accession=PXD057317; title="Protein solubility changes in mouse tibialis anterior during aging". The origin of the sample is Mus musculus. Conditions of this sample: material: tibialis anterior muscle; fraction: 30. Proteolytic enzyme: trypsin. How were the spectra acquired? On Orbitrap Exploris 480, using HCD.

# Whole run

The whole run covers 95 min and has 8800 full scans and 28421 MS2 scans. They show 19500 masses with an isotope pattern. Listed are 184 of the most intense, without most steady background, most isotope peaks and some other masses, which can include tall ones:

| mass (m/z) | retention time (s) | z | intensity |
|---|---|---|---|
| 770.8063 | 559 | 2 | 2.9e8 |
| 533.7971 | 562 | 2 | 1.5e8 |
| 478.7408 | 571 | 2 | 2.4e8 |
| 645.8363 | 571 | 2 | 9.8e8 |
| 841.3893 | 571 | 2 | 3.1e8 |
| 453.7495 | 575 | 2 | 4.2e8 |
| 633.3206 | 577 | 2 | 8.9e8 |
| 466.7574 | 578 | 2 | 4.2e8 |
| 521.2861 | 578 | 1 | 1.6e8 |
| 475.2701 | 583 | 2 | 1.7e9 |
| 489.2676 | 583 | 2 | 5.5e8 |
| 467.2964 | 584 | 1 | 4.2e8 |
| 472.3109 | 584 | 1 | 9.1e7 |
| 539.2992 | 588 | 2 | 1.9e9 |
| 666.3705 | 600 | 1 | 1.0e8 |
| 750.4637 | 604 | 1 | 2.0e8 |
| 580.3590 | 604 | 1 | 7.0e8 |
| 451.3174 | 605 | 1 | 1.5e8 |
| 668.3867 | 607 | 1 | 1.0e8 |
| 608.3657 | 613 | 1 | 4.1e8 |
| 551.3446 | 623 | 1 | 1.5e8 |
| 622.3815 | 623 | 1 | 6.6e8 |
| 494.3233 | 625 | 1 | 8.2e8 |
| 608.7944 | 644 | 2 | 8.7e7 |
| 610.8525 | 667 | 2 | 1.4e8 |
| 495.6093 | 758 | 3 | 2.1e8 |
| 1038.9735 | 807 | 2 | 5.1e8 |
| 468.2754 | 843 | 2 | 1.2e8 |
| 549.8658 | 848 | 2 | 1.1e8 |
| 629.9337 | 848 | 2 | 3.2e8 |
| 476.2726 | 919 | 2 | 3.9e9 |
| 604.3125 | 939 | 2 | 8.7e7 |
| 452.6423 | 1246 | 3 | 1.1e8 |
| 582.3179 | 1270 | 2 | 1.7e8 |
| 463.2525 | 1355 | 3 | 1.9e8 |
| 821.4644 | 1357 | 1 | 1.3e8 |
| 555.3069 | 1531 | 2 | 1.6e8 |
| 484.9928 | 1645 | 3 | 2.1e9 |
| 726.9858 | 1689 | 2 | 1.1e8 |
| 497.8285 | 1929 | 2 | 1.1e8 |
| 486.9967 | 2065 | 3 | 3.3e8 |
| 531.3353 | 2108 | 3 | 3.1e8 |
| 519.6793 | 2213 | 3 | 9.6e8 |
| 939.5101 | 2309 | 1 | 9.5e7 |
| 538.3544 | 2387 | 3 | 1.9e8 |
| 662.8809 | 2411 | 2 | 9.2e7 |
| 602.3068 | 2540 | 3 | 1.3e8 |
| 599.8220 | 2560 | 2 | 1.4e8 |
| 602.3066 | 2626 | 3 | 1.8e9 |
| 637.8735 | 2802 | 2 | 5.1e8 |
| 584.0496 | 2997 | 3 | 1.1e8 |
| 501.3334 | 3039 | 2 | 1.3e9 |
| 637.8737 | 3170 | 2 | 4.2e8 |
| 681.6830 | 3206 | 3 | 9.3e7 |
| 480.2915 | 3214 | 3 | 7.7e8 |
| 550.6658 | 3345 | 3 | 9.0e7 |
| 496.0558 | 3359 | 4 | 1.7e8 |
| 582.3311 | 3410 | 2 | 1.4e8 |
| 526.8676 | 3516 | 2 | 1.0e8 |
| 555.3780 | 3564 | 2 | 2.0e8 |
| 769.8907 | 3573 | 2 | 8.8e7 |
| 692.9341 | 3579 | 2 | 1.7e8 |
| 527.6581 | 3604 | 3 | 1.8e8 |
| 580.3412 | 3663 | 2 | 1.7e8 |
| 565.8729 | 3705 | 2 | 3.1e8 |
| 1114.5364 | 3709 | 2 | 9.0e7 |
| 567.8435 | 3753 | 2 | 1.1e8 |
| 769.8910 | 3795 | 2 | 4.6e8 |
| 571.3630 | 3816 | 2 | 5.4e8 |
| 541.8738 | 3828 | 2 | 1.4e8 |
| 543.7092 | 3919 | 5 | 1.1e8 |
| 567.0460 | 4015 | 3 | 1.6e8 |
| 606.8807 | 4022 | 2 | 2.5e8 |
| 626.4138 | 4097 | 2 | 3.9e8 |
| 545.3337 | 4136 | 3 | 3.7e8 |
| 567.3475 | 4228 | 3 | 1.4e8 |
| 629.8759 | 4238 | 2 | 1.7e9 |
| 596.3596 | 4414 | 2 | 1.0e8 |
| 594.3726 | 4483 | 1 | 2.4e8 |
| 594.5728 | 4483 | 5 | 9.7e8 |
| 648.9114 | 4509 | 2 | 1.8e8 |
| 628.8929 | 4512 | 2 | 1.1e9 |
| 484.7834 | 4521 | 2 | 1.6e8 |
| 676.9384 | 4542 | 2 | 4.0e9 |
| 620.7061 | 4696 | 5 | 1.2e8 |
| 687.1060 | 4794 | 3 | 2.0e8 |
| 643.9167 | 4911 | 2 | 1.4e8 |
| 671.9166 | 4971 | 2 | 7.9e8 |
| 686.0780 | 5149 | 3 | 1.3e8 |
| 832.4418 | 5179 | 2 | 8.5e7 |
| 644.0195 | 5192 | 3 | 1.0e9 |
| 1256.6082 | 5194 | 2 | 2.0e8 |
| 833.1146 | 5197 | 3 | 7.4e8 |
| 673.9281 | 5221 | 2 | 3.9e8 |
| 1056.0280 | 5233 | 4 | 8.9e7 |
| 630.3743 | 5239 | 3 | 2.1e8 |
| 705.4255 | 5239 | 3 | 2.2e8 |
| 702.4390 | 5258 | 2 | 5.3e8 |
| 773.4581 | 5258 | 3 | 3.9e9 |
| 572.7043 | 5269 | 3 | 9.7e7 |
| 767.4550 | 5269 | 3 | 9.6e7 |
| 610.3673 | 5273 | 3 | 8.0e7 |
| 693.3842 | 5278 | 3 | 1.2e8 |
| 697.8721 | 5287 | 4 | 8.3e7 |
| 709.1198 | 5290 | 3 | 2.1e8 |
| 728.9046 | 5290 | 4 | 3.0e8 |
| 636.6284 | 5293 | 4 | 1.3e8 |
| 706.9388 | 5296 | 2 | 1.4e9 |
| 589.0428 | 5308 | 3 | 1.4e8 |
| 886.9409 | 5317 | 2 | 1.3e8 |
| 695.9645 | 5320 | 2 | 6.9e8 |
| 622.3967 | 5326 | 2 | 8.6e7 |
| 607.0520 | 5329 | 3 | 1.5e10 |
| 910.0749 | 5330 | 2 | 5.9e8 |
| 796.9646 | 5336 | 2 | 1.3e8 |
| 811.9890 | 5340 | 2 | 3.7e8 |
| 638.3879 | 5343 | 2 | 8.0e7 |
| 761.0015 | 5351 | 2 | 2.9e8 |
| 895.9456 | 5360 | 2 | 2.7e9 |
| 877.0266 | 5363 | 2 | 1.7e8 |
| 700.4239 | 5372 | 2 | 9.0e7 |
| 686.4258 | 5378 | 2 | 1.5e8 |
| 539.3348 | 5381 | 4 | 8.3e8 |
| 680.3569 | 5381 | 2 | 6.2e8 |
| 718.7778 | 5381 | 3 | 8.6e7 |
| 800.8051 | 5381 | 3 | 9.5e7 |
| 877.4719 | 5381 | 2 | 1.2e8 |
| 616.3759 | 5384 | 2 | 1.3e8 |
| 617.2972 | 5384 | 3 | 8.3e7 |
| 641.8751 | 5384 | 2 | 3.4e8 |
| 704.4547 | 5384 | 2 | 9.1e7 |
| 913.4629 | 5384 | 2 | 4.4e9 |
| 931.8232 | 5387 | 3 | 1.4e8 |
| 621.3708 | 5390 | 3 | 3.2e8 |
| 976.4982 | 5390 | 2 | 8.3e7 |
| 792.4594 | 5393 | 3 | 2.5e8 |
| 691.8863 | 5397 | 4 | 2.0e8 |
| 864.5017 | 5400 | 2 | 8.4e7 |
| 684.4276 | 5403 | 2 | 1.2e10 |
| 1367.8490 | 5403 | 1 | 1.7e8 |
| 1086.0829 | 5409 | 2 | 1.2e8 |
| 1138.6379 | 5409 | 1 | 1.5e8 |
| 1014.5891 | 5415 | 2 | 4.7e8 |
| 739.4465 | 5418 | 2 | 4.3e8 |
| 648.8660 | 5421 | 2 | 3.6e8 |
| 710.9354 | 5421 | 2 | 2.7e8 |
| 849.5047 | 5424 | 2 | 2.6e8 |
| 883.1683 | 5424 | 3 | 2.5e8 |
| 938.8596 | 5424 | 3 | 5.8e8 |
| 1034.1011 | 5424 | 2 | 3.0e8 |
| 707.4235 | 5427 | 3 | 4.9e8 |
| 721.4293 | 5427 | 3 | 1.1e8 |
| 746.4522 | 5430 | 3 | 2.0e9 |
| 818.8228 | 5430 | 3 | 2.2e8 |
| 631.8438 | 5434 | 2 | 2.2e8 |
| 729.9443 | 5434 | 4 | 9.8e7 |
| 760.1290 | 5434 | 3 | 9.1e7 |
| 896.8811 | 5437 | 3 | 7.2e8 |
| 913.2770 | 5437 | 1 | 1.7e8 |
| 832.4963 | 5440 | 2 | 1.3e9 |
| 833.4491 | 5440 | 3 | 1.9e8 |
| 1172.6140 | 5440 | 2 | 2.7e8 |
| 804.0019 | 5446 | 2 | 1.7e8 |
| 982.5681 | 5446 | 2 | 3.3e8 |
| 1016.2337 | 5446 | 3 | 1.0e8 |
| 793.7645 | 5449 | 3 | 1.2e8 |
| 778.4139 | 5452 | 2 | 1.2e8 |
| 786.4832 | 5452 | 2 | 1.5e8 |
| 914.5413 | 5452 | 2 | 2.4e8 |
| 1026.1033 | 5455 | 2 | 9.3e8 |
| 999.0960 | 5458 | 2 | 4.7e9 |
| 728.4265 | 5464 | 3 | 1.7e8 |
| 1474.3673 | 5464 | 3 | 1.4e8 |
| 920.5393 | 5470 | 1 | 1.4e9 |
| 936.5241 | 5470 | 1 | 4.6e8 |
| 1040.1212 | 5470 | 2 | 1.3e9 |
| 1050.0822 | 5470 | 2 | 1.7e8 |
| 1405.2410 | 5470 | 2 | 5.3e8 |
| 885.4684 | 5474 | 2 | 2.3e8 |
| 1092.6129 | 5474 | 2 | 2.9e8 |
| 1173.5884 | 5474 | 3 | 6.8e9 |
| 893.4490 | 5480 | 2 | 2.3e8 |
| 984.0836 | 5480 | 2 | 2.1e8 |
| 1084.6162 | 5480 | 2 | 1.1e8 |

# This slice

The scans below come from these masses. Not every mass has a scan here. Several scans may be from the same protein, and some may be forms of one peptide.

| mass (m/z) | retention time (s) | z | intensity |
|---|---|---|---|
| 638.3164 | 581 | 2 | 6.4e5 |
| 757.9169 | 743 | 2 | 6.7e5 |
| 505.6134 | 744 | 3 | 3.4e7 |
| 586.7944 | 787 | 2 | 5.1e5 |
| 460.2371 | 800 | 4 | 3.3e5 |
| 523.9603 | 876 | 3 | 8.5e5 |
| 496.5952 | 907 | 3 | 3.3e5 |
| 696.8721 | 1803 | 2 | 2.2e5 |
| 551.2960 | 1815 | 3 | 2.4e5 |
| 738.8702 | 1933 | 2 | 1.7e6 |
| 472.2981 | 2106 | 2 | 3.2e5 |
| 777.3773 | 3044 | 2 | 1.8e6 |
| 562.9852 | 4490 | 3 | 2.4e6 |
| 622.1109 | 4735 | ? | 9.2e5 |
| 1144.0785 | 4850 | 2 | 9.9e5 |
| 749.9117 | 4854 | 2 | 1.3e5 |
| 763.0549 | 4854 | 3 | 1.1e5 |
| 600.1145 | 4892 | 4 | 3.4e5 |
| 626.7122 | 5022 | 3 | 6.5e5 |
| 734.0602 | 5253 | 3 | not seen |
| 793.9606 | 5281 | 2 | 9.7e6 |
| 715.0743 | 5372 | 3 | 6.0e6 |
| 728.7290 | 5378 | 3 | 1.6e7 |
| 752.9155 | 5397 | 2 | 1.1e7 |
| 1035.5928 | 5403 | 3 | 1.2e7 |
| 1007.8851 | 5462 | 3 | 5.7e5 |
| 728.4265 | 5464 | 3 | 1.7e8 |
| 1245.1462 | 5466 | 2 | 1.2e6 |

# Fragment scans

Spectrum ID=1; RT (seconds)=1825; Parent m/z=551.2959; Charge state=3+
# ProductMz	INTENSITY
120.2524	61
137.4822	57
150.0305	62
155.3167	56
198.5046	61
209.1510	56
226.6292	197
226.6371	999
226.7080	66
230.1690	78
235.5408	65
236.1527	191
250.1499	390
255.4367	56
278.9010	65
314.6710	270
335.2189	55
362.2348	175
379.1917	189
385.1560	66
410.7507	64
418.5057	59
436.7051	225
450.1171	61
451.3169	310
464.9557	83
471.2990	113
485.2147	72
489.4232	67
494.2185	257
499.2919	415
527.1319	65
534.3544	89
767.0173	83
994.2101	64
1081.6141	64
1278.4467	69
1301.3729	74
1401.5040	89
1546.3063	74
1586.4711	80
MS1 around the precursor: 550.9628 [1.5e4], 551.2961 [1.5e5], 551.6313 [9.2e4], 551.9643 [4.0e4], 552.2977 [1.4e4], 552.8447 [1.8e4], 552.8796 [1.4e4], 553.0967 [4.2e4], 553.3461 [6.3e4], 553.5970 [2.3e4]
Leading candidate: [TMTpro]-GHEEDDITK[TMTpro], 0.95
Protein: Wolframin (Wfs1, P56695)
Labelled peaks: 499.29 b2; 250.15 b2++; 451.32 y1; 314.67 b3++; 494.22 b6++; 436.71 b5++; 379.19 b4++; 362.23 b1; 471.30 a2; 534.35 y2-H2O; 485.21 b6-H2O++

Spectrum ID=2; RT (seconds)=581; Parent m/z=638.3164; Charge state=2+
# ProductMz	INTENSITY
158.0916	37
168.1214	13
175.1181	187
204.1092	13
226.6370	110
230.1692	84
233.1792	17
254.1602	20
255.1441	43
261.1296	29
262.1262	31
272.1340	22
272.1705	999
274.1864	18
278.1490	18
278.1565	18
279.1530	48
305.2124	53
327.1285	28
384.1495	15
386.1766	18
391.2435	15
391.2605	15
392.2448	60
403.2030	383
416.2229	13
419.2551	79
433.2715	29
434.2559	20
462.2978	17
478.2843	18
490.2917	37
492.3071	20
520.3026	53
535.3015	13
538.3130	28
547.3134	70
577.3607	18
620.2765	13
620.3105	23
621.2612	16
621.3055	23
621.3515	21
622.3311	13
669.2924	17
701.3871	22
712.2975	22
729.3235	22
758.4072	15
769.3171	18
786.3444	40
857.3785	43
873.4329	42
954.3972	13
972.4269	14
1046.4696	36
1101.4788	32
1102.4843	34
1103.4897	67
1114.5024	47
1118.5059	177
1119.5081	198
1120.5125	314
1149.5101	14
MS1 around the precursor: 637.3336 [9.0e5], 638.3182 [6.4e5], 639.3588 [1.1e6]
Leading candidate: [TMTpro]-NAGPGGDGGNR, 0.99
Protein: Mitochondrial inner membrane m-AAA protease component AFG3L1 (Afg3l1, Q920A7)
Labelled peaks: 403.20 y4; 175.12 y1; 419.26 b1; 547.31 b3; 305.21 tag ion; 857.38 y10; 873.43 b7; 786.34 y9; 490.29 b2; 158.09 y1-NH3; 327.13 internal PGGD; 701.39 b5; 272.13 y2-NH3; 712.30 y8-NH3; 729.32 y8; 386.18 y4-NH3; 769.32 y9-NH3; 462.30 a2; 384.15 internal PGGDG; 391.26 a1; 758.41 b6

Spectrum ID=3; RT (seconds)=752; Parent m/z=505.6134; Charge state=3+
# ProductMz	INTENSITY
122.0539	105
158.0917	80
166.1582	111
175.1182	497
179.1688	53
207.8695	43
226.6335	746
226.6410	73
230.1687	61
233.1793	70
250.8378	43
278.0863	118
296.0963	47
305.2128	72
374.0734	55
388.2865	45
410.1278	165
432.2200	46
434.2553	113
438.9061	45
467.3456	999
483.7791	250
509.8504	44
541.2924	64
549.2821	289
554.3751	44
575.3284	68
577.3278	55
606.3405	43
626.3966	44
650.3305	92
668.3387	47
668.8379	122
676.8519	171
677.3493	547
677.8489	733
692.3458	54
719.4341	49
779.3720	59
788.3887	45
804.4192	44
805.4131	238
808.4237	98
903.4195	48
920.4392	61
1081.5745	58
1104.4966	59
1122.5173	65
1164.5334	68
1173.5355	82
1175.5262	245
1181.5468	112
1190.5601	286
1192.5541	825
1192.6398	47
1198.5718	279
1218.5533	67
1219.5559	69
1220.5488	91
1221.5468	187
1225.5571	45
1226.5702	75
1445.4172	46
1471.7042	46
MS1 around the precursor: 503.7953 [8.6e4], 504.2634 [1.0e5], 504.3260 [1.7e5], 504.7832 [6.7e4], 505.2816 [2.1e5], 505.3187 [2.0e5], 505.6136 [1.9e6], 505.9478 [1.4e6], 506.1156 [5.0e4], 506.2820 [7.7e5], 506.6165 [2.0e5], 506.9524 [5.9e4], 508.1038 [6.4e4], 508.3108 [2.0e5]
Leading candidate: [TMTpro]-EDTEK[TMTpro]ER, 0.99
Protein: Troponin I, fast skeletal muscle (Tnni2, P13412) (or a close relative)
Labelled peaks: 175.12 y1; 549.28 b2; 483.78 y5++; 434.26 b1; 650.33 b3; 158.09 y1-NH3; 305.21 tag ion; 541.29 y6++; 779.37 b4; 1081.57 y6; 719.43 y3-NH3; 606.34 b5++

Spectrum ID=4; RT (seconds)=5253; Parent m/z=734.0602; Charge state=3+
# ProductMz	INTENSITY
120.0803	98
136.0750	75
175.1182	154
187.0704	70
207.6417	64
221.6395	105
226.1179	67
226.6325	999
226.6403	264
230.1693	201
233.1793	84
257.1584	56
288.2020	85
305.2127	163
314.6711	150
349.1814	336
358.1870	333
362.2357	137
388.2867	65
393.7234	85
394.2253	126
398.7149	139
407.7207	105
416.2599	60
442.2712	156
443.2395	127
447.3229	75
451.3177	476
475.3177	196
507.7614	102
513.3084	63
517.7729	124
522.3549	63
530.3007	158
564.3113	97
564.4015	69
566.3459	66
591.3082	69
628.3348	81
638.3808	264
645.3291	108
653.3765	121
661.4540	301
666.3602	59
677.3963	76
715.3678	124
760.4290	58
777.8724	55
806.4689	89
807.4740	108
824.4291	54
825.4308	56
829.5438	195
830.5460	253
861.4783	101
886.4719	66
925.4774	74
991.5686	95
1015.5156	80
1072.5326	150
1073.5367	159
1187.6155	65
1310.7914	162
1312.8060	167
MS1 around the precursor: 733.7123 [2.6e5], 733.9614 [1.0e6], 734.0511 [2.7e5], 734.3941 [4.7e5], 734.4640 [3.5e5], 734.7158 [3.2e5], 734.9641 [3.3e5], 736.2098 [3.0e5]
Leading candidate: [TMTpro]-MQIM[Oxidation]THFPGAISDK[TMTpro], 0.90
Protein: D-beta-hydroxybutyrate dehydrogenase, mitochondrial (Bdh1, Q80XN0)
Labelled peaks: 451.32 y1; 305.21 tag ion; 653.38 y3; 861.48 b5-CH4SO; 120.08 imm F; 564.31 b2; 991.57 y7; 677.40 b3; 925.48 b5; 566.35 y2; 760.43 b4-CH4SO; 825.43 b4 iso1; 824.43 b4

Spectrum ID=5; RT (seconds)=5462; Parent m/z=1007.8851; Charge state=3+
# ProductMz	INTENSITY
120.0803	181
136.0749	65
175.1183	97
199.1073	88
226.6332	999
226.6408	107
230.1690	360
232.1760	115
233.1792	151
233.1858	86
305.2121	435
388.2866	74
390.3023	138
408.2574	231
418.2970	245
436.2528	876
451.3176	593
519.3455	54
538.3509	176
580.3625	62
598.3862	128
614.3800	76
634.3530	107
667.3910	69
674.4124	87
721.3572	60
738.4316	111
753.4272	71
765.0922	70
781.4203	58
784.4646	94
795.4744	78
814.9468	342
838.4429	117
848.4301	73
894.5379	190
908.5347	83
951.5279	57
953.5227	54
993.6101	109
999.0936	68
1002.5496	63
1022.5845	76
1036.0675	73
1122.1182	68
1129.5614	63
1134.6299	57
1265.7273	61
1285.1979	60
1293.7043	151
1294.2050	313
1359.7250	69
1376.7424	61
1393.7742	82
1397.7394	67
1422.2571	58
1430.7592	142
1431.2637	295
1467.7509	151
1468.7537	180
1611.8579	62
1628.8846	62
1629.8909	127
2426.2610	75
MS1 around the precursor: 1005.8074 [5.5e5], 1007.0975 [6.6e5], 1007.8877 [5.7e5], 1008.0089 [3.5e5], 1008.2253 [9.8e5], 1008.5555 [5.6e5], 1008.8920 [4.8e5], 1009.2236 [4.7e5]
Leading candidate: [TMTpro]-MPTFGLSLLEPRPSGPEAVAESK[TMTpro], 0.99
Protein: Periaxin (Prx, O55103)
Labelled peaks: 436.25 b1; 451.32 y1; 305.21 tag ion; 814.95 y13++; 1294.21 y22++ iso1; 408.26 a1; 120.08 imm F; 538.35 y2; 1293.70 y22++; 1629.89 b12-NH3; 838.44 b5; 738.43 y4; 634.35 b3; 908.53 y6; 1393.77 b10; 1036.07 y17++; 753.43 a4; 667.39 y3; 1611.86 y13-NH3; 1628.88 y13; 1285.20 y22-NH3++; 781.42 b4; 1134.63 y8; 951.53 b6

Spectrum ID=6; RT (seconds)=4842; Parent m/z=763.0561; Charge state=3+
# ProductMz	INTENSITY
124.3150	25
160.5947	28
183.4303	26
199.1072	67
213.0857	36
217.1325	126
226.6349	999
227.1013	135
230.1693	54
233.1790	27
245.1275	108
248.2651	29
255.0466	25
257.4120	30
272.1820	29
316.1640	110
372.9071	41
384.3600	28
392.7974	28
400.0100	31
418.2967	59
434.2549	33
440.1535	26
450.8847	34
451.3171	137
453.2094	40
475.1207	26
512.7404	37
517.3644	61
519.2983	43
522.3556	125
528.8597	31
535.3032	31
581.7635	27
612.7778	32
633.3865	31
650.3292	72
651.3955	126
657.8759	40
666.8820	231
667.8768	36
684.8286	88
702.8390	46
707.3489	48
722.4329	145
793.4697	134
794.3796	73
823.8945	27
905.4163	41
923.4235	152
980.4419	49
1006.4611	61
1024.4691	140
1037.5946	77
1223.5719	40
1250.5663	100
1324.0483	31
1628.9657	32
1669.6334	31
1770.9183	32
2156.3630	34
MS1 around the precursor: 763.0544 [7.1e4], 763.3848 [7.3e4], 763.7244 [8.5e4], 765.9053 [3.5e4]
Leading candidate: [TMTpro]-ETDGSETPEPFAAEAK[TMTpro], 0.99
Protein: Staphylococcal nuclease domain-containing protein 1 (Snd1, Q78PY7)
Labelled peaks: 923.42 b6; 722.43 y4; 1024.47 b7; 451.32 y1; 793.47 y5; 651.40 y3; 522.36 y2; 316.16 internal PFA; 1250.57 b9; 1037.59 y7; 794.38 b5; 650.33 b3; 1006.46 b7-H2O; 707.35 b4; 519.30 y7++; 905.42 b6-H2O; 434.25 b1; 535.30 b2; 633.39 y3-H2O

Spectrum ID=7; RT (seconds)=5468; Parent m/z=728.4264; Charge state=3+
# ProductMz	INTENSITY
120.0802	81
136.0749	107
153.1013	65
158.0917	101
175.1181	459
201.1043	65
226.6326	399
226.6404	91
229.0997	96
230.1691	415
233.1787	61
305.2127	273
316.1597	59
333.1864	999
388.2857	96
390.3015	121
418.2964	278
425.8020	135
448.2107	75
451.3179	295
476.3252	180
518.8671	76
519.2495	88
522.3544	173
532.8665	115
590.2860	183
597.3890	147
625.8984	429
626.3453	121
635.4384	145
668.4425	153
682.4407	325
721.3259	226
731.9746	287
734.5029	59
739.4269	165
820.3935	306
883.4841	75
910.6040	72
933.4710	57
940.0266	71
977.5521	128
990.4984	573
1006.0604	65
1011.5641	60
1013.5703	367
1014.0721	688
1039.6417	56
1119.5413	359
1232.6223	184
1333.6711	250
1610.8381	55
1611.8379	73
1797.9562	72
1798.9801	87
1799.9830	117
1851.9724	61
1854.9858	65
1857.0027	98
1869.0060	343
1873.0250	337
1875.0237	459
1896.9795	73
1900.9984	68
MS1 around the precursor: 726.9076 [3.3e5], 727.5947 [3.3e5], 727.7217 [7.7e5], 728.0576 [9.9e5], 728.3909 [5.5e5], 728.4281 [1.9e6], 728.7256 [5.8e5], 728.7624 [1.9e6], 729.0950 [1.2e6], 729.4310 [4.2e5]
Leading candidate: [TMTpro]-LK[TMTpro]TIEGIVMAADSAR, 0.99
Protein: Isoform 2 of Sarcalumenin (Srl, Q7TQ48-1) (or a close relative)
Labelled peaks: 333.19 y3; 990.50 y10; 175.12 y1; 625.90 b6++; 1119.54 y11; 682.44 b7++; 820.39 y8; 731.97 b8++; 418.30 b1; 305.21 tag ion; 1333.67 y13; 721.33 y7; 1232.62 y12; 590.29 y6; 476.33 b3++; 597.39 b5++; 425.80 b2++; 390.30 a1; 532.87 b4++; 158.09 y1-NH3; 519.25 y5; 448.21 y4; 883.48 y14++; 316.16 y3-NH3; 933.47 y9

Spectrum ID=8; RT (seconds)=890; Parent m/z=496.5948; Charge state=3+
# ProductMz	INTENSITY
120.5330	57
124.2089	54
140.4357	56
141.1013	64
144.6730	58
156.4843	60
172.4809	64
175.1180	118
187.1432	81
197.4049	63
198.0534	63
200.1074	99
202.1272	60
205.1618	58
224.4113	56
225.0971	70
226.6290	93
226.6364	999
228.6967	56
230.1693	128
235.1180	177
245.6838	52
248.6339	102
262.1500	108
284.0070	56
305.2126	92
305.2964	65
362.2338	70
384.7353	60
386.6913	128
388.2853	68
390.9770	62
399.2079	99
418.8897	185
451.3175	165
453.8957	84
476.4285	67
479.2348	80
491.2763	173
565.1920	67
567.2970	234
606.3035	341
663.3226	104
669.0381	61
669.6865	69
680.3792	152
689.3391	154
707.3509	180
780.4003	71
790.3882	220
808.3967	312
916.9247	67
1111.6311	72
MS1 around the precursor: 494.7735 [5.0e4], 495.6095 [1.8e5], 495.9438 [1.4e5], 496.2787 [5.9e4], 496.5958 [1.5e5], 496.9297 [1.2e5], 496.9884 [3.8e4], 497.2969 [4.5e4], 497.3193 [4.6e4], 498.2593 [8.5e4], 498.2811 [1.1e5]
Leading candidate: [TMTpro]-GEDTTLAPHSR, 0.99
Protein: Perilipin-5 (Plin5, Q8BVZ1)
Labelled peaks: 606.30 b3; 808.40 b5; 567.30 y5; 790.39 b5-H2O; 707.35 b4; 491.28 b2; 689.34 b4-H2O; 680.38 y6; 175.12 y1; 262.15 y2; 248.63 y4++; 200.11 y3++; 399.21 y3; 305.21 tag ion; 479.23 y4-NH3; 780.40 a5; 362.23 b1

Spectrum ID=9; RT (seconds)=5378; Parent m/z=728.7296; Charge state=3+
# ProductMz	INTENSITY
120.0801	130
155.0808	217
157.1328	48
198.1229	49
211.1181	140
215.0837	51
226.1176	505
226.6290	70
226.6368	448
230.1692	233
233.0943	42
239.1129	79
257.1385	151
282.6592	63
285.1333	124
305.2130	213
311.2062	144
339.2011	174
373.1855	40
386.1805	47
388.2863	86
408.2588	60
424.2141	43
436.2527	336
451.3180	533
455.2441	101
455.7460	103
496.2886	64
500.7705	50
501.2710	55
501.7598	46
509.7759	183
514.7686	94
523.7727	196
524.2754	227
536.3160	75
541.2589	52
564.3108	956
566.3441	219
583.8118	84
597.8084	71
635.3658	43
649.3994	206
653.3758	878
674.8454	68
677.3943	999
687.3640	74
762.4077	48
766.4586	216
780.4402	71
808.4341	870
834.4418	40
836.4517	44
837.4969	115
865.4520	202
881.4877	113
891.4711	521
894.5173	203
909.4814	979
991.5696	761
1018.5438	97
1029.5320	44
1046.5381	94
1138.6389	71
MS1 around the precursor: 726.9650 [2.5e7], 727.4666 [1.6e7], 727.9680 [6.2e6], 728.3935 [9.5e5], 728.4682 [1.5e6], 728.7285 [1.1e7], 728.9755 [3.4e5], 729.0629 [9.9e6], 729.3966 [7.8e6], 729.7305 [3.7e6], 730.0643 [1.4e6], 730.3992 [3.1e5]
Relative to scan 4, this peptide measures about 15.99 Da lighter. Recurring here: that scan's b2, b3, y1, y2, y3 and y7. Moved by the same mass: scan 4's b4 to 808.43, b5 to 909.48.
Leading candidate: [TMTpro]-MQIMTHFPGAISDK[TMTpro], 0.99
Protein: D-beta-hydroxybutyrate dehydrogenase, mitochondrial (Bdh1, Q80XN0)
Labelled peaks: 677.39 b3; 909.48 b5; 564.31 b2; 653.38 y3; 808.43 b4; 991.57 y7; 451.32 y1; 891.47 b5-H2O; 226.12 internal PGA; 436.25 b1; 524.28 b6++ iso1; 566.34 y2; 155.08 internal PG; 766.46 y4; 305.21 tag ion; 649.40 a3; 894.52 y6; 523.77 b6++; 339.20 internal PGAI; 257.14 internal HF-CO; 211.12 internal TH-CO; 120.08 imm F; 285.13 internal HF; 837.50 y5; 881.49 a5; 1018.54 a6; 1046.54 b6; 514.77 b6-H2O++; 239.11 internal TH; 536.32 a2; 780.44 a4; 1138.64 y8; 496.29 y7++; 408.26 a1; 541.26 internal PGAISD; 215.08 internal MT-H2O; 386.18 internal THF; 635.37 y3-H2O; 233.09 internal MT; 373.19 internal QIM

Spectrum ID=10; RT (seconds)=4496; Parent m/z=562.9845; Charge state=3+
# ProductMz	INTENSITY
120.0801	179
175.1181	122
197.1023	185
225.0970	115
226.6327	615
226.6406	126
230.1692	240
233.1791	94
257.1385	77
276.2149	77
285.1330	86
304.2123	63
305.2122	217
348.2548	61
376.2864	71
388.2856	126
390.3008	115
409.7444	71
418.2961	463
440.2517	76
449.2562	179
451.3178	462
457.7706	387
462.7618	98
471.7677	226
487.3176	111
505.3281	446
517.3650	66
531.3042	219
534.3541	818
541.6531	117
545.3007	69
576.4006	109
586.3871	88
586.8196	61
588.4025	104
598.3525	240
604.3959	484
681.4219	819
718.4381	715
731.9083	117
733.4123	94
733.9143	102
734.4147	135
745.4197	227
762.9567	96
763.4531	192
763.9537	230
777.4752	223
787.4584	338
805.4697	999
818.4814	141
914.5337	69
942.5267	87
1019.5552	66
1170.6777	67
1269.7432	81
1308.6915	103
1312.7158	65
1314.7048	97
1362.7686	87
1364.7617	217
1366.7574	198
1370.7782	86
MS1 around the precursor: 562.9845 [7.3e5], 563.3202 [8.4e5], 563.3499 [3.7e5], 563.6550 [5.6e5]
Leading candidate: [TMTpro]-LSVNSHFM[Oxidation]K[TMTpro], 0.99
Protein: Acyl carrier protein, mitochondrial (Ndufab1, Q9CR21)
Labelled peaks: 805.47 b5; 681.42 y3-CH4SO; 534.35 y2-CH4SO; 718.44 b4; 604.40 b3; 418.30 b1; 451.32 y1; 505.33 b2; 787.46 b5-H2O; 598.35 y2; 745.42 y3; 471.77 b6++; 777.48 a5; 305.21 tag ion; 197.10 internal SH-CO; 120.08 imm F; 818.48 y4-CH4SO; 541.65 p-CH4SO+++; 390.30 a1; 225.10 internal SH; 487.32 b2-H2O; 576.40 a3; 462.76 b6-H2O++; 586.39 b3-H2O; 942.53 b6; 285.13 internal HF; 257.14 internal HF-CO; 914.53 a6; 545.30 b7++; 1019.56 y6-CH4SO

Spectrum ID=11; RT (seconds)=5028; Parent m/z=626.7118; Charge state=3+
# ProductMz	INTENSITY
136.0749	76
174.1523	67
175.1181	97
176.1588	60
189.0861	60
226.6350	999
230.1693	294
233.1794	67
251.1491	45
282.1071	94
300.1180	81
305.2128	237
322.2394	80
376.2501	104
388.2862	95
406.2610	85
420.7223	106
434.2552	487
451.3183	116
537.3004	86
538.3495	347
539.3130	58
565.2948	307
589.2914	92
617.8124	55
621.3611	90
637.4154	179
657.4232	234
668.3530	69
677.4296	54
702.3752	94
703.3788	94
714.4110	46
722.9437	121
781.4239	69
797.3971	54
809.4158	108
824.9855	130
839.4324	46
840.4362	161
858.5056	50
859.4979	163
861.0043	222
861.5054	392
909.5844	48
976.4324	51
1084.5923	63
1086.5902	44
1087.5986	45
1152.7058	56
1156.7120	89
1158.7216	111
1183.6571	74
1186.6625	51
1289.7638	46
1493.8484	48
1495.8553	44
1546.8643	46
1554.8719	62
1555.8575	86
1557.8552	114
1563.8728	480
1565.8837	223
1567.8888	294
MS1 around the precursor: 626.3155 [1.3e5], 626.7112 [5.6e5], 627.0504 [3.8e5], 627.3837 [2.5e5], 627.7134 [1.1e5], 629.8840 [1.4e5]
Leading candidate: [TMTpro]-EMPFK[TMTpro]VSK[TMTpro], 0.99
Protein: Serpin B6 (Serpinb6, Q60854)
Labelled peaks: 434.26 b1; 538.35 y2; 565.29 b2; 305.21 tag ion; 657.42 y6++; 637.42 y3; 722.94 y7++; 451.32 y1; 809.42 b4; 621.36 b5++; 537.30 a2; 406.26 a1; 781.42 a4; 677.43 internal PFK[TMTpro]; 714.41 b7++

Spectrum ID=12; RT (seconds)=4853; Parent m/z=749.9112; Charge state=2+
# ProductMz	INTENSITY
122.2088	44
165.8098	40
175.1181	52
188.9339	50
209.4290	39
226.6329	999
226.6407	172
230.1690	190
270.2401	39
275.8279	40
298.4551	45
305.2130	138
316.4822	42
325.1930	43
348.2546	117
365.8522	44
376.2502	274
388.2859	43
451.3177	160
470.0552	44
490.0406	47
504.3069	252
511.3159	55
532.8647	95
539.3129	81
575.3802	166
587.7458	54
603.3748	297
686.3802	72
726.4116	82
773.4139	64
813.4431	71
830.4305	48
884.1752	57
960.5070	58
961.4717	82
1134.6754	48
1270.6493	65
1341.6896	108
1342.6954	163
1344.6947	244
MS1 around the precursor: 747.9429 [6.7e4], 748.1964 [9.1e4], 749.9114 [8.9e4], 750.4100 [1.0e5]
Leading candidate: [TMTpro]-AYFSGMSK[TMTpro], 0.99
Protein: 5-aminolevulinate synthase, non-specific, mitochondrial (Alas1, Q8VC19)
Labelled peaks: 376.25 b1; 451.32 y1; 305.21 tag ion; 348.25 a1; 726.41 y4; 961.47 b6; 539.31 b2; 686.38 b3; 813.44 y5; 773.41 b4; 960.51 y6; 511.32 a2; 830.43 b5

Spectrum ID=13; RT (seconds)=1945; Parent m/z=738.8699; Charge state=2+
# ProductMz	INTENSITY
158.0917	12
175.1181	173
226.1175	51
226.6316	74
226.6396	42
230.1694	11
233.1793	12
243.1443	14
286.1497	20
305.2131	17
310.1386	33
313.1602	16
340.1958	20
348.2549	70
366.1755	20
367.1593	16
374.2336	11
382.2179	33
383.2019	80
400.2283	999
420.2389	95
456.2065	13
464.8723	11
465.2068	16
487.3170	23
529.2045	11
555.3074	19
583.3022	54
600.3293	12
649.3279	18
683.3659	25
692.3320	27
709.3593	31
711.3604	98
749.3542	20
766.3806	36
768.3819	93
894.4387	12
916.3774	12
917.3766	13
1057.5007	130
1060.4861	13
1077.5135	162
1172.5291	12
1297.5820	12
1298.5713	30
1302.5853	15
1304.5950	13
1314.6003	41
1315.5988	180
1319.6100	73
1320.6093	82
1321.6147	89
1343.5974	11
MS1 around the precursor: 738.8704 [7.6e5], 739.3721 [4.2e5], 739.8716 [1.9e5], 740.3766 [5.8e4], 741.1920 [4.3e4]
Leading candidate: [TMTpro]-DYQGPPDPQR, 0.99
Protein: Myomesin-3 (Myom3, A2ABU4)
Labelled peaks: 400.23 y3; 175.12 y1; 1077.51 b7; 1057.50 y9; 711.36 b3; 420.24 b1; 768.38 b4; 383.20 y3-NH3; 583.30 b2; 226.12 internal PQ; 766.38 y7; 310.14 internal PPD; 382.22 y3-H2O; 709.36 y6; 692.33 y6-NH3; 683.37 a3; 749.35 y7-NH3; 286.15 y2-NH3; 555.31 a2; 305.21 tag ion; 367.16 internal GPPD; 1060.49 b7-NH3; 158.09 y1-NH3; 894.44 y8

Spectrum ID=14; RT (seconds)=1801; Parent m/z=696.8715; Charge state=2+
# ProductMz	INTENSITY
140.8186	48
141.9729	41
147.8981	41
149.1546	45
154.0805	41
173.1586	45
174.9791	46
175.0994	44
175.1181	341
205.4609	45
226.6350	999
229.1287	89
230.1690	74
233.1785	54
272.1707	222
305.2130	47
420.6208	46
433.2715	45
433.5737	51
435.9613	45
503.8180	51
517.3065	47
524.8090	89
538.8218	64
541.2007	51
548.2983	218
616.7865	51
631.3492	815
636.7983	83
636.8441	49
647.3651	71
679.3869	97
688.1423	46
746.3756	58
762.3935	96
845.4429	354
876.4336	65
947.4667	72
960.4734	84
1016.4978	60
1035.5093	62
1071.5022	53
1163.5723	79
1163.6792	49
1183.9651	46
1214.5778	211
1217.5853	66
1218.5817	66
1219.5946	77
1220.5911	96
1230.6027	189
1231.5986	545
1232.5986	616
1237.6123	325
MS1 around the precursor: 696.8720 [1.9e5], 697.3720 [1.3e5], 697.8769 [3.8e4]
Leading candidate: [TMTpro]-QDVDNASLAR, 0.99
Protein: Vimentin (Vim, P20152)
Labelled peaks: 631.35 y6; 845.44 y8; 175.12 y1; 548.30 b2; 762.39 b4; 229.13 y2-NH3; 960.47 y9; 947.47 b6; 647.37 b3; 876.43 b5; 1016.50 b7-H2O; 746.38 y7; 517.31 y5; 305.21 tag ion; 433.27 b1

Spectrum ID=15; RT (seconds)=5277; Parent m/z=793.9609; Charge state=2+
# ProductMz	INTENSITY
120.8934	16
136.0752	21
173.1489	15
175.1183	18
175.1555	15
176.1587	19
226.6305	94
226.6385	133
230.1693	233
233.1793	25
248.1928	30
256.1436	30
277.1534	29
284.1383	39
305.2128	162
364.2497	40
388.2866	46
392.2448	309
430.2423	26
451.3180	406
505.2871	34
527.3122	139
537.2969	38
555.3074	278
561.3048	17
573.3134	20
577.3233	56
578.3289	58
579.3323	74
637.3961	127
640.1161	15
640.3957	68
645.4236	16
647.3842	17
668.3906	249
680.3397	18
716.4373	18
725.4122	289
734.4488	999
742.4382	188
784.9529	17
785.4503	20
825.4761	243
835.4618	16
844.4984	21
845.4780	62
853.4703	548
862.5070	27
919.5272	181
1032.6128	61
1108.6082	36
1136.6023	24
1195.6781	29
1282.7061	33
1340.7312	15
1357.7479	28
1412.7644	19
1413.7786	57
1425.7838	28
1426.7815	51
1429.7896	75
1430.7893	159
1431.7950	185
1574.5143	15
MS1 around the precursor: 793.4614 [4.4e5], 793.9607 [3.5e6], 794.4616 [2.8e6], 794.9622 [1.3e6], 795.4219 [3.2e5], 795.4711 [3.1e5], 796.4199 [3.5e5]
Leading candidate: [TMTpro]-SYLGQPWK[TMTpro], 0.99
Protein: Serine/threonine-protein kinase SBK2 (Sbk2, P0C5K1)
Labelled peaks: 734.45 y3; 853.47 b5; 451.32 y1; 392.24 b1; 725.41 b4; 555.31 b2; 668.39 b3; 825.48 a5; 919.53 y5; 305.21 tag ion; 527.31 a2; 637.40 y2; 640.40 a3; 845.48 y4-NH3; 1032.61 y6; 364.25 a1; 284.14 internal PW; 537.30 b2-H2O; 1108.61 a7; 256.14 internal PW-CO; 1195.68 y7; 277.15 internal YL; 862.51 y4; 1136.60 b7; 844.50 y4-H2O; 136.08 imm Y; 785.45 p-NH3++; 716.44 y3-H2O; 784.95 p-H2O++; 835.46 b5-H2O

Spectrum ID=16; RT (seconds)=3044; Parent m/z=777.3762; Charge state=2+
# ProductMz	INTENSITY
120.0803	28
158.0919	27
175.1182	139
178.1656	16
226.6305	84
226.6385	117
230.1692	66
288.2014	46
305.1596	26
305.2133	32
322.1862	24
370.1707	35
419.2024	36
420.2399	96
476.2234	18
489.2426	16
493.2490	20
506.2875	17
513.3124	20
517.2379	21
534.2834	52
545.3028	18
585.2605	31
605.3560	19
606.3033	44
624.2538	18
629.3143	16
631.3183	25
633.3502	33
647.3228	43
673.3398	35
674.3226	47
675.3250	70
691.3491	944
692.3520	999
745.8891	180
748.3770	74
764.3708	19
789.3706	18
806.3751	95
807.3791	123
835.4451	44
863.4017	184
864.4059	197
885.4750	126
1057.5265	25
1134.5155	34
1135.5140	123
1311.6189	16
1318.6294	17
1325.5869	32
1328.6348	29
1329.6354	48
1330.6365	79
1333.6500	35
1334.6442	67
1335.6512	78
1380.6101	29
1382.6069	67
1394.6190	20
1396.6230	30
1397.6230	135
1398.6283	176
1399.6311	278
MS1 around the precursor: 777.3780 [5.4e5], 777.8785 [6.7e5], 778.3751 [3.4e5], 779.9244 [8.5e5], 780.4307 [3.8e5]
Leading candidate: [TMTpro]-DNVDDPTGNFR, 0.99
Protein: Vesicular integral-membrane protein VIP36 (Lman2, Q9DBH5)
Labelled peaks: 691.35 y6; 864.41 b5 iso1; 863.40 b5; 175.12 y1; 420.24 b1; 806.38 y7; 748.38 b4; 534.28 b2; 674.32 y6-NH3; 419.20 y3-NH3; 673.34 y6-H2O; 370.17 internal PTGN; 1134.52 y10; 633.35 b3; 305.21 tag ion; 120.08 imm F; 158.09 y1-NH3; 305.16 y2-NH3; 322.19 y2; 517.24 internal PTGNF; 493.25 y4; 605.36 a3; 476.22 y4-NH3; 506.29 a2

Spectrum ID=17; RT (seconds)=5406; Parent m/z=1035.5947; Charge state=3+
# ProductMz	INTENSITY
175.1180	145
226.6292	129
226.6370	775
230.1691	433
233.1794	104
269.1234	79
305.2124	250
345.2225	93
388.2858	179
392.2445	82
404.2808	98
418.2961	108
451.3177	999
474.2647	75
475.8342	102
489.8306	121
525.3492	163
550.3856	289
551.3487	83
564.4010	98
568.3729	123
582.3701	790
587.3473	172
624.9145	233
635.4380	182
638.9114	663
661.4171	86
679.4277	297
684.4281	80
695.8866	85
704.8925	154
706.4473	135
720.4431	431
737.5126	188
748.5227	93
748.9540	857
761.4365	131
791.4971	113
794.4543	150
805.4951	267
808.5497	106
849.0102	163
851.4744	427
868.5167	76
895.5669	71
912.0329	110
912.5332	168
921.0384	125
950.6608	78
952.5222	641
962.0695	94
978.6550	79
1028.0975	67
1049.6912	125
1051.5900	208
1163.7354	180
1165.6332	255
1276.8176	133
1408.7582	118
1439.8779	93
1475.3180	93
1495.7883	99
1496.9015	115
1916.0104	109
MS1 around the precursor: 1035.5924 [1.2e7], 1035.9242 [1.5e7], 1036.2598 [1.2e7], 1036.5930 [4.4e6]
Leading candidate: [TMTpro]-K[TMTpro]AGLANLYGISGSVNVTGDEVK[TMTpro], 0.99
Protein: Fructose-1,6-bisphosphatase isozyme 2 (Fbp2, P70695)
Labelled peaks: 451.32 y1; 748.95 b9++; 582.37 b6++; 638.91 b7++; 952.52 y6; 720.44 b8++; 851.47 y5; 679.43 y3; 550.39 y2; 805.50 b10++; 1165.63 y8; 305.21 tag ion; 1051.59 y7; 737.51 b1; 1163.74 b6; 912.53 b13-NH3++; 525.35 b5++; 849.01 b11++; 794.45 y4; 1276.82 b7; 1049.69 b5; 921.04 b13++; 489.83 b4++; 1408.76 y11; 1496.90 b9; 912.03 b13-H2O++; 808.55 b2; 1495.79 y12; 1439.88 b8; 661.42 y3-H2O; 978.66 b4; 950.66 a4; 868.52 b12-H2O++

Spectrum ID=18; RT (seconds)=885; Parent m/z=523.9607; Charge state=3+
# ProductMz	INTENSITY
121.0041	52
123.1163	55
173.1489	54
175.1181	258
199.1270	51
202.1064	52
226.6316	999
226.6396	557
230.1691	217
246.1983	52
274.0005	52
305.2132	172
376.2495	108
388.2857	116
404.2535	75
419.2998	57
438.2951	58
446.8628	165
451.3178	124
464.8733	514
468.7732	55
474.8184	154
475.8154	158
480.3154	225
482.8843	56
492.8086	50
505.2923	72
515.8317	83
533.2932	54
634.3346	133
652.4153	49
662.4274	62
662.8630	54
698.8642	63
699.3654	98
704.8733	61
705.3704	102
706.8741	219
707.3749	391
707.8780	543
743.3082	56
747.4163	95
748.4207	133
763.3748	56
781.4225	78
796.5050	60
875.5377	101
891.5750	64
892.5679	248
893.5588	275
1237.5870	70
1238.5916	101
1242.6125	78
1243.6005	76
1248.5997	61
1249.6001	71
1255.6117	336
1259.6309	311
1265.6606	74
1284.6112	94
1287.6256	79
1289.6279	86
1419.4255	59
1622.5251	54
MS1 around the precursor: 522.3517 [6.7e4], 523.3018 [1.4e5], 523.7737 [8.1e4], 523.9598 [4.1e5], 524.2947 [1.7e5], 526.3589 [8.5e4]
Leading candidate: [TMTpro]-AEEEEK[TMTpro]AR, 0.90
Protein: Caldesmon 1 (Cald1, E9QA15)
Labelled peaks: 175.12 y1; 305.21 tag ion; 634.33 b3; 376.25 b1; 404.25 y4++; 505.29 b2; 763.37 b4; 468.77 y5++; 533.29 y6++; 662.86 b6++

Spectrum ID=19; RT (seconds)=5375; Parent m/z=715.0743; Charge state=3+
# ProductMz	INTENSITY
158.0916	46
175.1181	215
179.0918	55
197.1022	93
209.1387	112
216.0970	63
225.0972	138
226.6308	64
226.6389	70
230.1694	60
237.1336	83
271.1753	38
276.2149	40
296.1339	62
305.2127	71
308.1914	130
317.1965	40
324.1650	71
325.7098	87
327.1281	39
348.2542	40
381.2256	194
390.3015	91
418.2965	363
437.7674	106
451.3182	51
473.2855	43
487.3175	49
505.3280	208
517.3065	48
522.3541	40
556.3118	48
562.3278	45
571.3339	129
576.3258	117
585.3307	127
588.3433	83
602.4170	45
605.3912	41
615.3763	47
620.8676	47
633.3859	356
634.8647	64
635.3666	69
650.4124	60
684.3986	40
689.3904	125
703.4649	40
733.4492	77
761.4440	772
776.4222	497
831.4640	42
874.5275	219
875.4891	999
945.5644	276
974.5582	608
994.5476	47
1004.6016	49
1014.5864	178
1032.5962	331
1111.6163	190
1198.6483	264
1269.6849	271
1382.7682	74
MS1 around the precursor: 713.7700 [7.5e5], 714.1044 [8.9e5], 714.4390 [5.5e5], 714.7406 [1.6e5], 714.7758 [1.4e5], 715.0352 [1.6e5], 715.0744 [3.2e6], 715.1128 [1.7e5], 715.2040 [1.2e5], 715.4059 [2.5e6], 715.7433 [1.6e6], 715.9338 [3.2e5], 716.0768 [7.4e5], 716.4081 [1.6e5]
Leading candidate: [TMTpro]-LSQQIASHVVSTATQLR, 0.99
Protein: Reticulon-2 (Rtn2, O70622)
Labelled peaks: 875.49 y8; 761.44 b4; 974.56 y9; 776.42 y7; 418.30 b1; 633.39 b3; 1032.60 b7; 945.56 b6; 1269.68 y12; 1198.65 y11; 874.53 b5; 175.12 y1; 505.33 b2; 1111.62 y10; 1014.59 b7-H2O; 225.10 internal SH; 585.33 b8++; 689.39 y6; 576.33 b8-H2O++; 209.14 internal HV-CO; 197.10 internal SH-CO; 390.30 a1; 588.34 y5; 237.13 internal HV; 733.45 a4; 1382.77 y13; 324.17 internal SHV; 305.21 tag ion; 635.37 b9++ iso1; 634.86 b9++; 216.10 internal SQ; 296.13 internal ASH; 487.32 b2-H2O; 1004.60 a7; 517.31 y4; 556.31 y10++; 615.38 b3-H2O; 158.09 y1-NH3; 605.39 a3; 684.40 b10++; 271.18 y2-NH3

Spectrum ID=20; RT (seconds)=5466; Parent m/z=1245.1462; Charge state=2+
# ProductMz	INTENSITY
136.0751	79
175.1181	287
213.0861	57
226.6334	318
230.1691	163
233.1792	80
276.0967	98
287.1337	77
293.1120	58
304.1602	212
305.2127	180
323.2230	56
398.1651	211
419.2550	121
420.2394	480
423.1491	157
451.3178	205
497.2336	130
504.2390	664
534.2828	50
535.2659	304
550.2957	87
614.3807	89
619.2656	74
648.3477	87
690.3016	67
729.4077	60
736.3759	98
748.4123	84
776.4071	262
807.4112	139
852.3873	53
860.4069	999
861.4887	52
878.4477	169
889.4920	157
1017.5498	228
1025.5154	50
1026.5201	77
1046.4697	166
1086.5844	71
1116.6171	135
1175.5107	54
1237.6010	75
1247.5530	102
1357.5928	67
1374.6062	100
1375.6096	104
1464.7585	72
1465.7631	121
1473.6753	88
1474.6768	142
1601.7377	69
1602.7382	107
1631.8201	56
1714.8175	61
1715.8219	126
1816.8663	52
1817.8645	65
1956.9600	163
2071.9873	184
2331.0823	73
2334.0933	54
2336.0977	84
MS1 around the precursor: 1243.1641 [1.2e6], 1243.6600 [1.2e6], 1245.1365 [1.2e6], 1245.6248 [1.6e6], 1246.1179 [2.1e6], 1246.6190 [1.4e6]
Leading candidate: [TMTpro]-NMWAAFPPDVGGNVDYK[TMTpro], 0.90
Protein: Myosin regulatory light chain 11 (Myl11, P97457)
Labelled peaks: 451.32 y1; 305.21 tag ion; 878.45 b5; 807.41 b4; 1465.76 y11 iso1; 419.26 b1; 736.38 b3; 614.38 y2; 550.30 b2; 136.08 imm Y; 1464.76 y11; 729.41 y3; 1025.52 b6

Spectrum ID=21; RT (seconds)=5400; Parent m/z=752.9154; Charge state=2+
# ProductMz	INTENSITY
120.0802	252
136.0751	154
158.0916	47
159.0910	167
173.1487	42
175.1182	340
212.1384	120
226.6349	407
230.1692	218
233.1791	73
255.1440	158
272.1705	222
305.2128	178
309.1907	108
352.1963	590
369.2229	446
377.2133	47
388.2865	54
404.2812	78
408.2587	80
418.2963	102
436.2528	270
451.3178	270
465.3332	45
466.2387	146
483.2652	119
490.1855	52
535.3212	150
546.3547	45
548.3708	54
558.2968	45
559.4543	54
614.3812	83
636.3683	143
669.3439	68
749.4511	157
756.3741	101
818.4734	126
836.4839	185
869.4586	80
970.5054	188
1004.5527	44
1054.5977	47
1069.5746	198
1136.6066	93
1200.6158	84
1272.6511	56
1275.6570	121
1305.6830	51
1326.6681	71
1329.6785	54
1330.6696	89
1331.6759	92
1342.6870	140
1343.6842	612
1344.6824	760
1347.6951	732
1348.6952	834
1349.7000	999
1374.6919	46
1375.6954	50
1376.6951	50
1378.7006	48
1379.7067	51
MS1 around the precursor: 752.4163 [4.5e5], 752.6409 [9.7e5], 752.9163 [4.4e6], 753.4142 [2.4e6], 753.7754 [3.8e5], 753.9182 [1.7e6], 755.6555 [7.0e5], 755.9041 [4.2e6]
Leading candidate: [TMTpro]-MVTLSWNPPR, 0.99
Protein: Striated muscle-specific serine/threonine-protein kinase (Speg, Q62407)
Labelled peaks: 352.20 y3-NH3; 369.22 y3; 175.12 y1; 436.25 b1; 272.17 y2; 1069.57 y9; 970.51 y8; 836.48 b5; 305.21 tag ion; 159.09 imm W; 255.14 y2-NH3; 749.45 b4; 535.32 b2; 466.24 y4-NH3; 636.37 b3; 818.47 b5-H2O; 483.27 y4; 756.37 y6; 1136.61 b7; 869.46 y7; 408.26 a1; 669.34 y5; 158.09 y1-NH3; 1004.55 b6-H2O

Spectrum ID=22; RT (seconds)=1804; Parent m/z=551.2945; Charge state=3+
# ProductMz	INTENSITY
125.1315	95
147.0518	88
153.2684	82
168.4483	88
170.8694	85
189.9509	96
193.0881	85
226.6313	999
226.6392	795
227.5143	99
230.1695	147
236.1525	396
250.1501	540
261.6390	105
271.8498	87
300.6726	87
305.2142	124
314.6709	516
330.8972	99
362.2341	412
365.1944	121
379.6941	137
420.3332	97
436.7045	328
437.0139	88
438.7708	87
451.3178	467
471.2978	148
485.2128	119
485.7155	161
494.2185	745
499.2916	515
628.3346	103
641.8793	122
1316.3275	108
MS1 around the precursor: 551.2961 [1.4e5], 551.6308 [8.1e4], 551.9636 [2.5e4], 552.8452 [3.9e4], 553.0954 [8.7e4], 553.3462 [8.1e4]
The same precursor as scan 1 and at about the same time. The peaks in common include scan 1's b1, b2, b2++, b3++, b5++, b6++ and y1.
Leading candidate: [TMTpro]-GHEEDDITK[TMTpro], 0.75
Protein: Wolframin (Wfs1, P56695), if the peptide is right
Labelled peaks: 494.22 b6++; 250.15 b2++; 314.67 b3++; 499.29 b2; 451.32 y1; 362.23 b1; 436.70 b5++; 471.30 a2; 305.21 tag ion; 485.21 b6-H2O++; 628.33 b3

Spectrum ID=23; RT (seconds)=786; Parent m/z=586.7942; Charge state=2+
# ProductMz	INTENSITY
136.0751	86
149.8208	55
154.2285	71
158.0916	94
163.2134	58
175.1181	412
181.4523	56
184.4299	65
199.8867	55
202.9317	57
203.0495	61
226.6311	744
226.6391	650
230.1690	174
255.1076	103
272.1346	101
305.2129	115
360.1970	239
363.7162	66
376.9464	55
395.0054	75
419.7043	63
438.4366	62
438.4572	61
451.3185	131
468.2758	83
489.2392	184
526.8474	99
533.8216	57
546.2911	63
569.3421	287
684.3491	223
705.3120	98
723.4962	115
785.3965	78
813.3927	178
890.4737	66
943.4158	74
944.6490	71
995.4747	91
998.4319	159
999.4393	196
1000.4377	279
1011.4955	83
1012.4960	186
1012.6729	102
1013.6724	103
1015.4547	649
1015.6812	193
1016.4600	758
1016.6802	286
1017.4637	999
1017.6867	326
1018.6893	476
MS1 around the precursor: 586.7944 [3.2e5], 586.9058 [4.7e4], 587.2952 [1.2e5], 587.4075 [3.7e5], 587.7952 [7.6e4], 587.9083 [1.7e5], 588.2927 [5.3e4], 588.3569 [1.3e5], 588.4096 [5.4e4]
Leading candidate: [TMTpro]-YSEEANR, 0.95
Protein: ERO1-like protein alpha (Ero1a, Q8R180)
Labelled peaks: 175.12 y1; 360.20 y3; 684.35 b3; 489.24 y4; 813.39 b4; 305.21 tag ion; 272.13 y2-NH3; 705.31 y6; 158.09 y1-NH3; 136.08 imm Y; 468.28 b1; 785.40 a4

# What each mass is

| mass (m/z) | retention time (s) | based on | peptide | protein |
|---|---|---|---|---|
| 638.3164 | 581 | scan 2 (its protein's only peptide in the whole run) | [TMTpro]-NAGPGGDGGNR | Afg3l1 (rests on one peptide) |
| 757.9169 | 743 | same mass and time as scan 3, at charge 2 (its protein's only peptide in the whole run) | [TMTpro]-EDTEK[TMTpro]ER | Tnni2 (or a close relative) (rests on one peptide) |
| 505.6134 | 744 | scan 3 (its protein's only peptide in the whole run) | [TMTpro]-EDTEK[TMTpro]ER | Tnni2 (or a close relative) (rests on one peptide) |
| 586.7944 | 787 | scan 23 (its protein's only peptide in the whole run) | [TMTpro]-YSEEANR | Ero1a (rests on one peptide) |
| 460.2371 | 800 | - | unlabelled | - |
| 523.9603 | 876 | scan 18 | [TMTpro]-AEEEEK[TMTpro]AR | Cald1 |
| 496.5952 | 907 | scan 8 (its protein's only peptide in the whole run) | [TMTpro]-GEDTTLAPHSR | Plin5 (rests on one peptide) |
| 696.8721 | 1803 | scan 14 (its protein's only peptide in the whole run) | [TMTpro]-QDVDNASLAR | Vim (rests on one peptide) |
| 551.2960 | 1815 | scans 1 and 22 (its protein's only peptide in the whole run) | [TMTpro]-GHEEDDITK[TMTpro] | Wfs1 (rests on one peptide) |
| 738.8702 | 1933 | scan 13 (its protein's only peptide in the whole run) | [TMTpro]-DYQGPPDPQR | Myom3 (rests on one peptide) |
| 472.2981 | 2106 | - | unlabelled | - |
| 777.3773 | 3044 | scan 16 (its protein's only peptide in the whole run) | [TMTpro]-DNVDDPTGNFR | Lman2 (rests on one peptide) |
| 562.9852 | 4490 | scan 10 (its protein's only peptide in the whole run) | [TMTpro]-LSVNSHFM[Oxidation]K[TMTpro] | Ndufab1 (rests on one peptide) |
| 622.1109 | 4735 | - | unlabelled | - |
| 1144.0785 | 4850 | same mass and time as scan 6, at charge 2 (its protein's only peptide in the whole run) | [TMTpro]-ETDGSETPEPFAAEAK[TMTpro] | Snd1 (rests on one peptide) |
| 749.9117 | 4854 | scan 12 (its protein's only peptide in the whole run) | [TMTpro]-AYFSGMSK[TMTpro] | Alas1 (rests on one peptide) |
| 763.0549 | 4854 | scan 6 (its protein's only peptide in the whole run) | [TMTpro]-ETDGSETPEPFAAEAK[TMTpro] | Snd1 (rests on one peptide) |
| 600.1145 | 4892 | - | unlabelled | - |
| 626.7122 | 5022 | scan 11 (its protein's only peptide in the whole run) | [TMTpro]-EMPFK[TMTpro]VSK[TMTpro] | Serpinb6 (rests on one peptide) |
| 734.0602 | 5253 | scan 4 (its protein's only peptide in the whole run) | [TMTpro]-MQIM[Oxidation]THFPGAISDK[TMTpro] | Bdh1 (rests on one peptide) |
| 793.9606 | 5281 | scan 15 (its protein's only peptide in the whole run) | [TMTpro]-SYLGQPWK[TMTpro] | Sbk2 (rests on one peptide) |
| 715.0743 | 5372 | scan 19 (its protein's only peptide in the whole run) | [TMTpro]-LSQQIASHVVSTATQLR | Rtn2 (rests on one peptide) |
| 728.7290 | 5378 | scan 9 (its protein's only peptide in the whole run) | [TMTpro]-MQIMTHFPGAISDK[TMTpro] | Bdh1 (rests on one peptide) |
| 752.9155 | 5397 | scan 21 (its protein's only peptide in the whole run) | [TMTpro]-MVTLSWNPPR | Speg (rests on one peptide) |
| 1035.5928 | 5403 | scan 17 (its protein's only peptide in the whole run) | [TMTpro]-K[TMTpro]AGLANLYGISGSVNVTGDEVK[TMTpro] | Fbp2 (rests on one peptide) |
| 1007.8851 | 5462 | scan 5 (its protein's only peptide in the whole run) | [TMTpro]-MPTFGLSLLEPRPSGPEAVAESK[TMTpro] | Prx (rests on one peptide) |
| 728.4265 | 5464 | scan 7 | [TMTpro]-LK[TMTpro]TIEGIVMAADSAR | Srl (or a close relative) |
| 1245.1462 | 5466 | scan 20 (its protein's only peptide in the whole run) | [TMTpro]-NMWAAFPPDVGGNVDYK[TMTpro] | Myl11 (rests on one peptide) |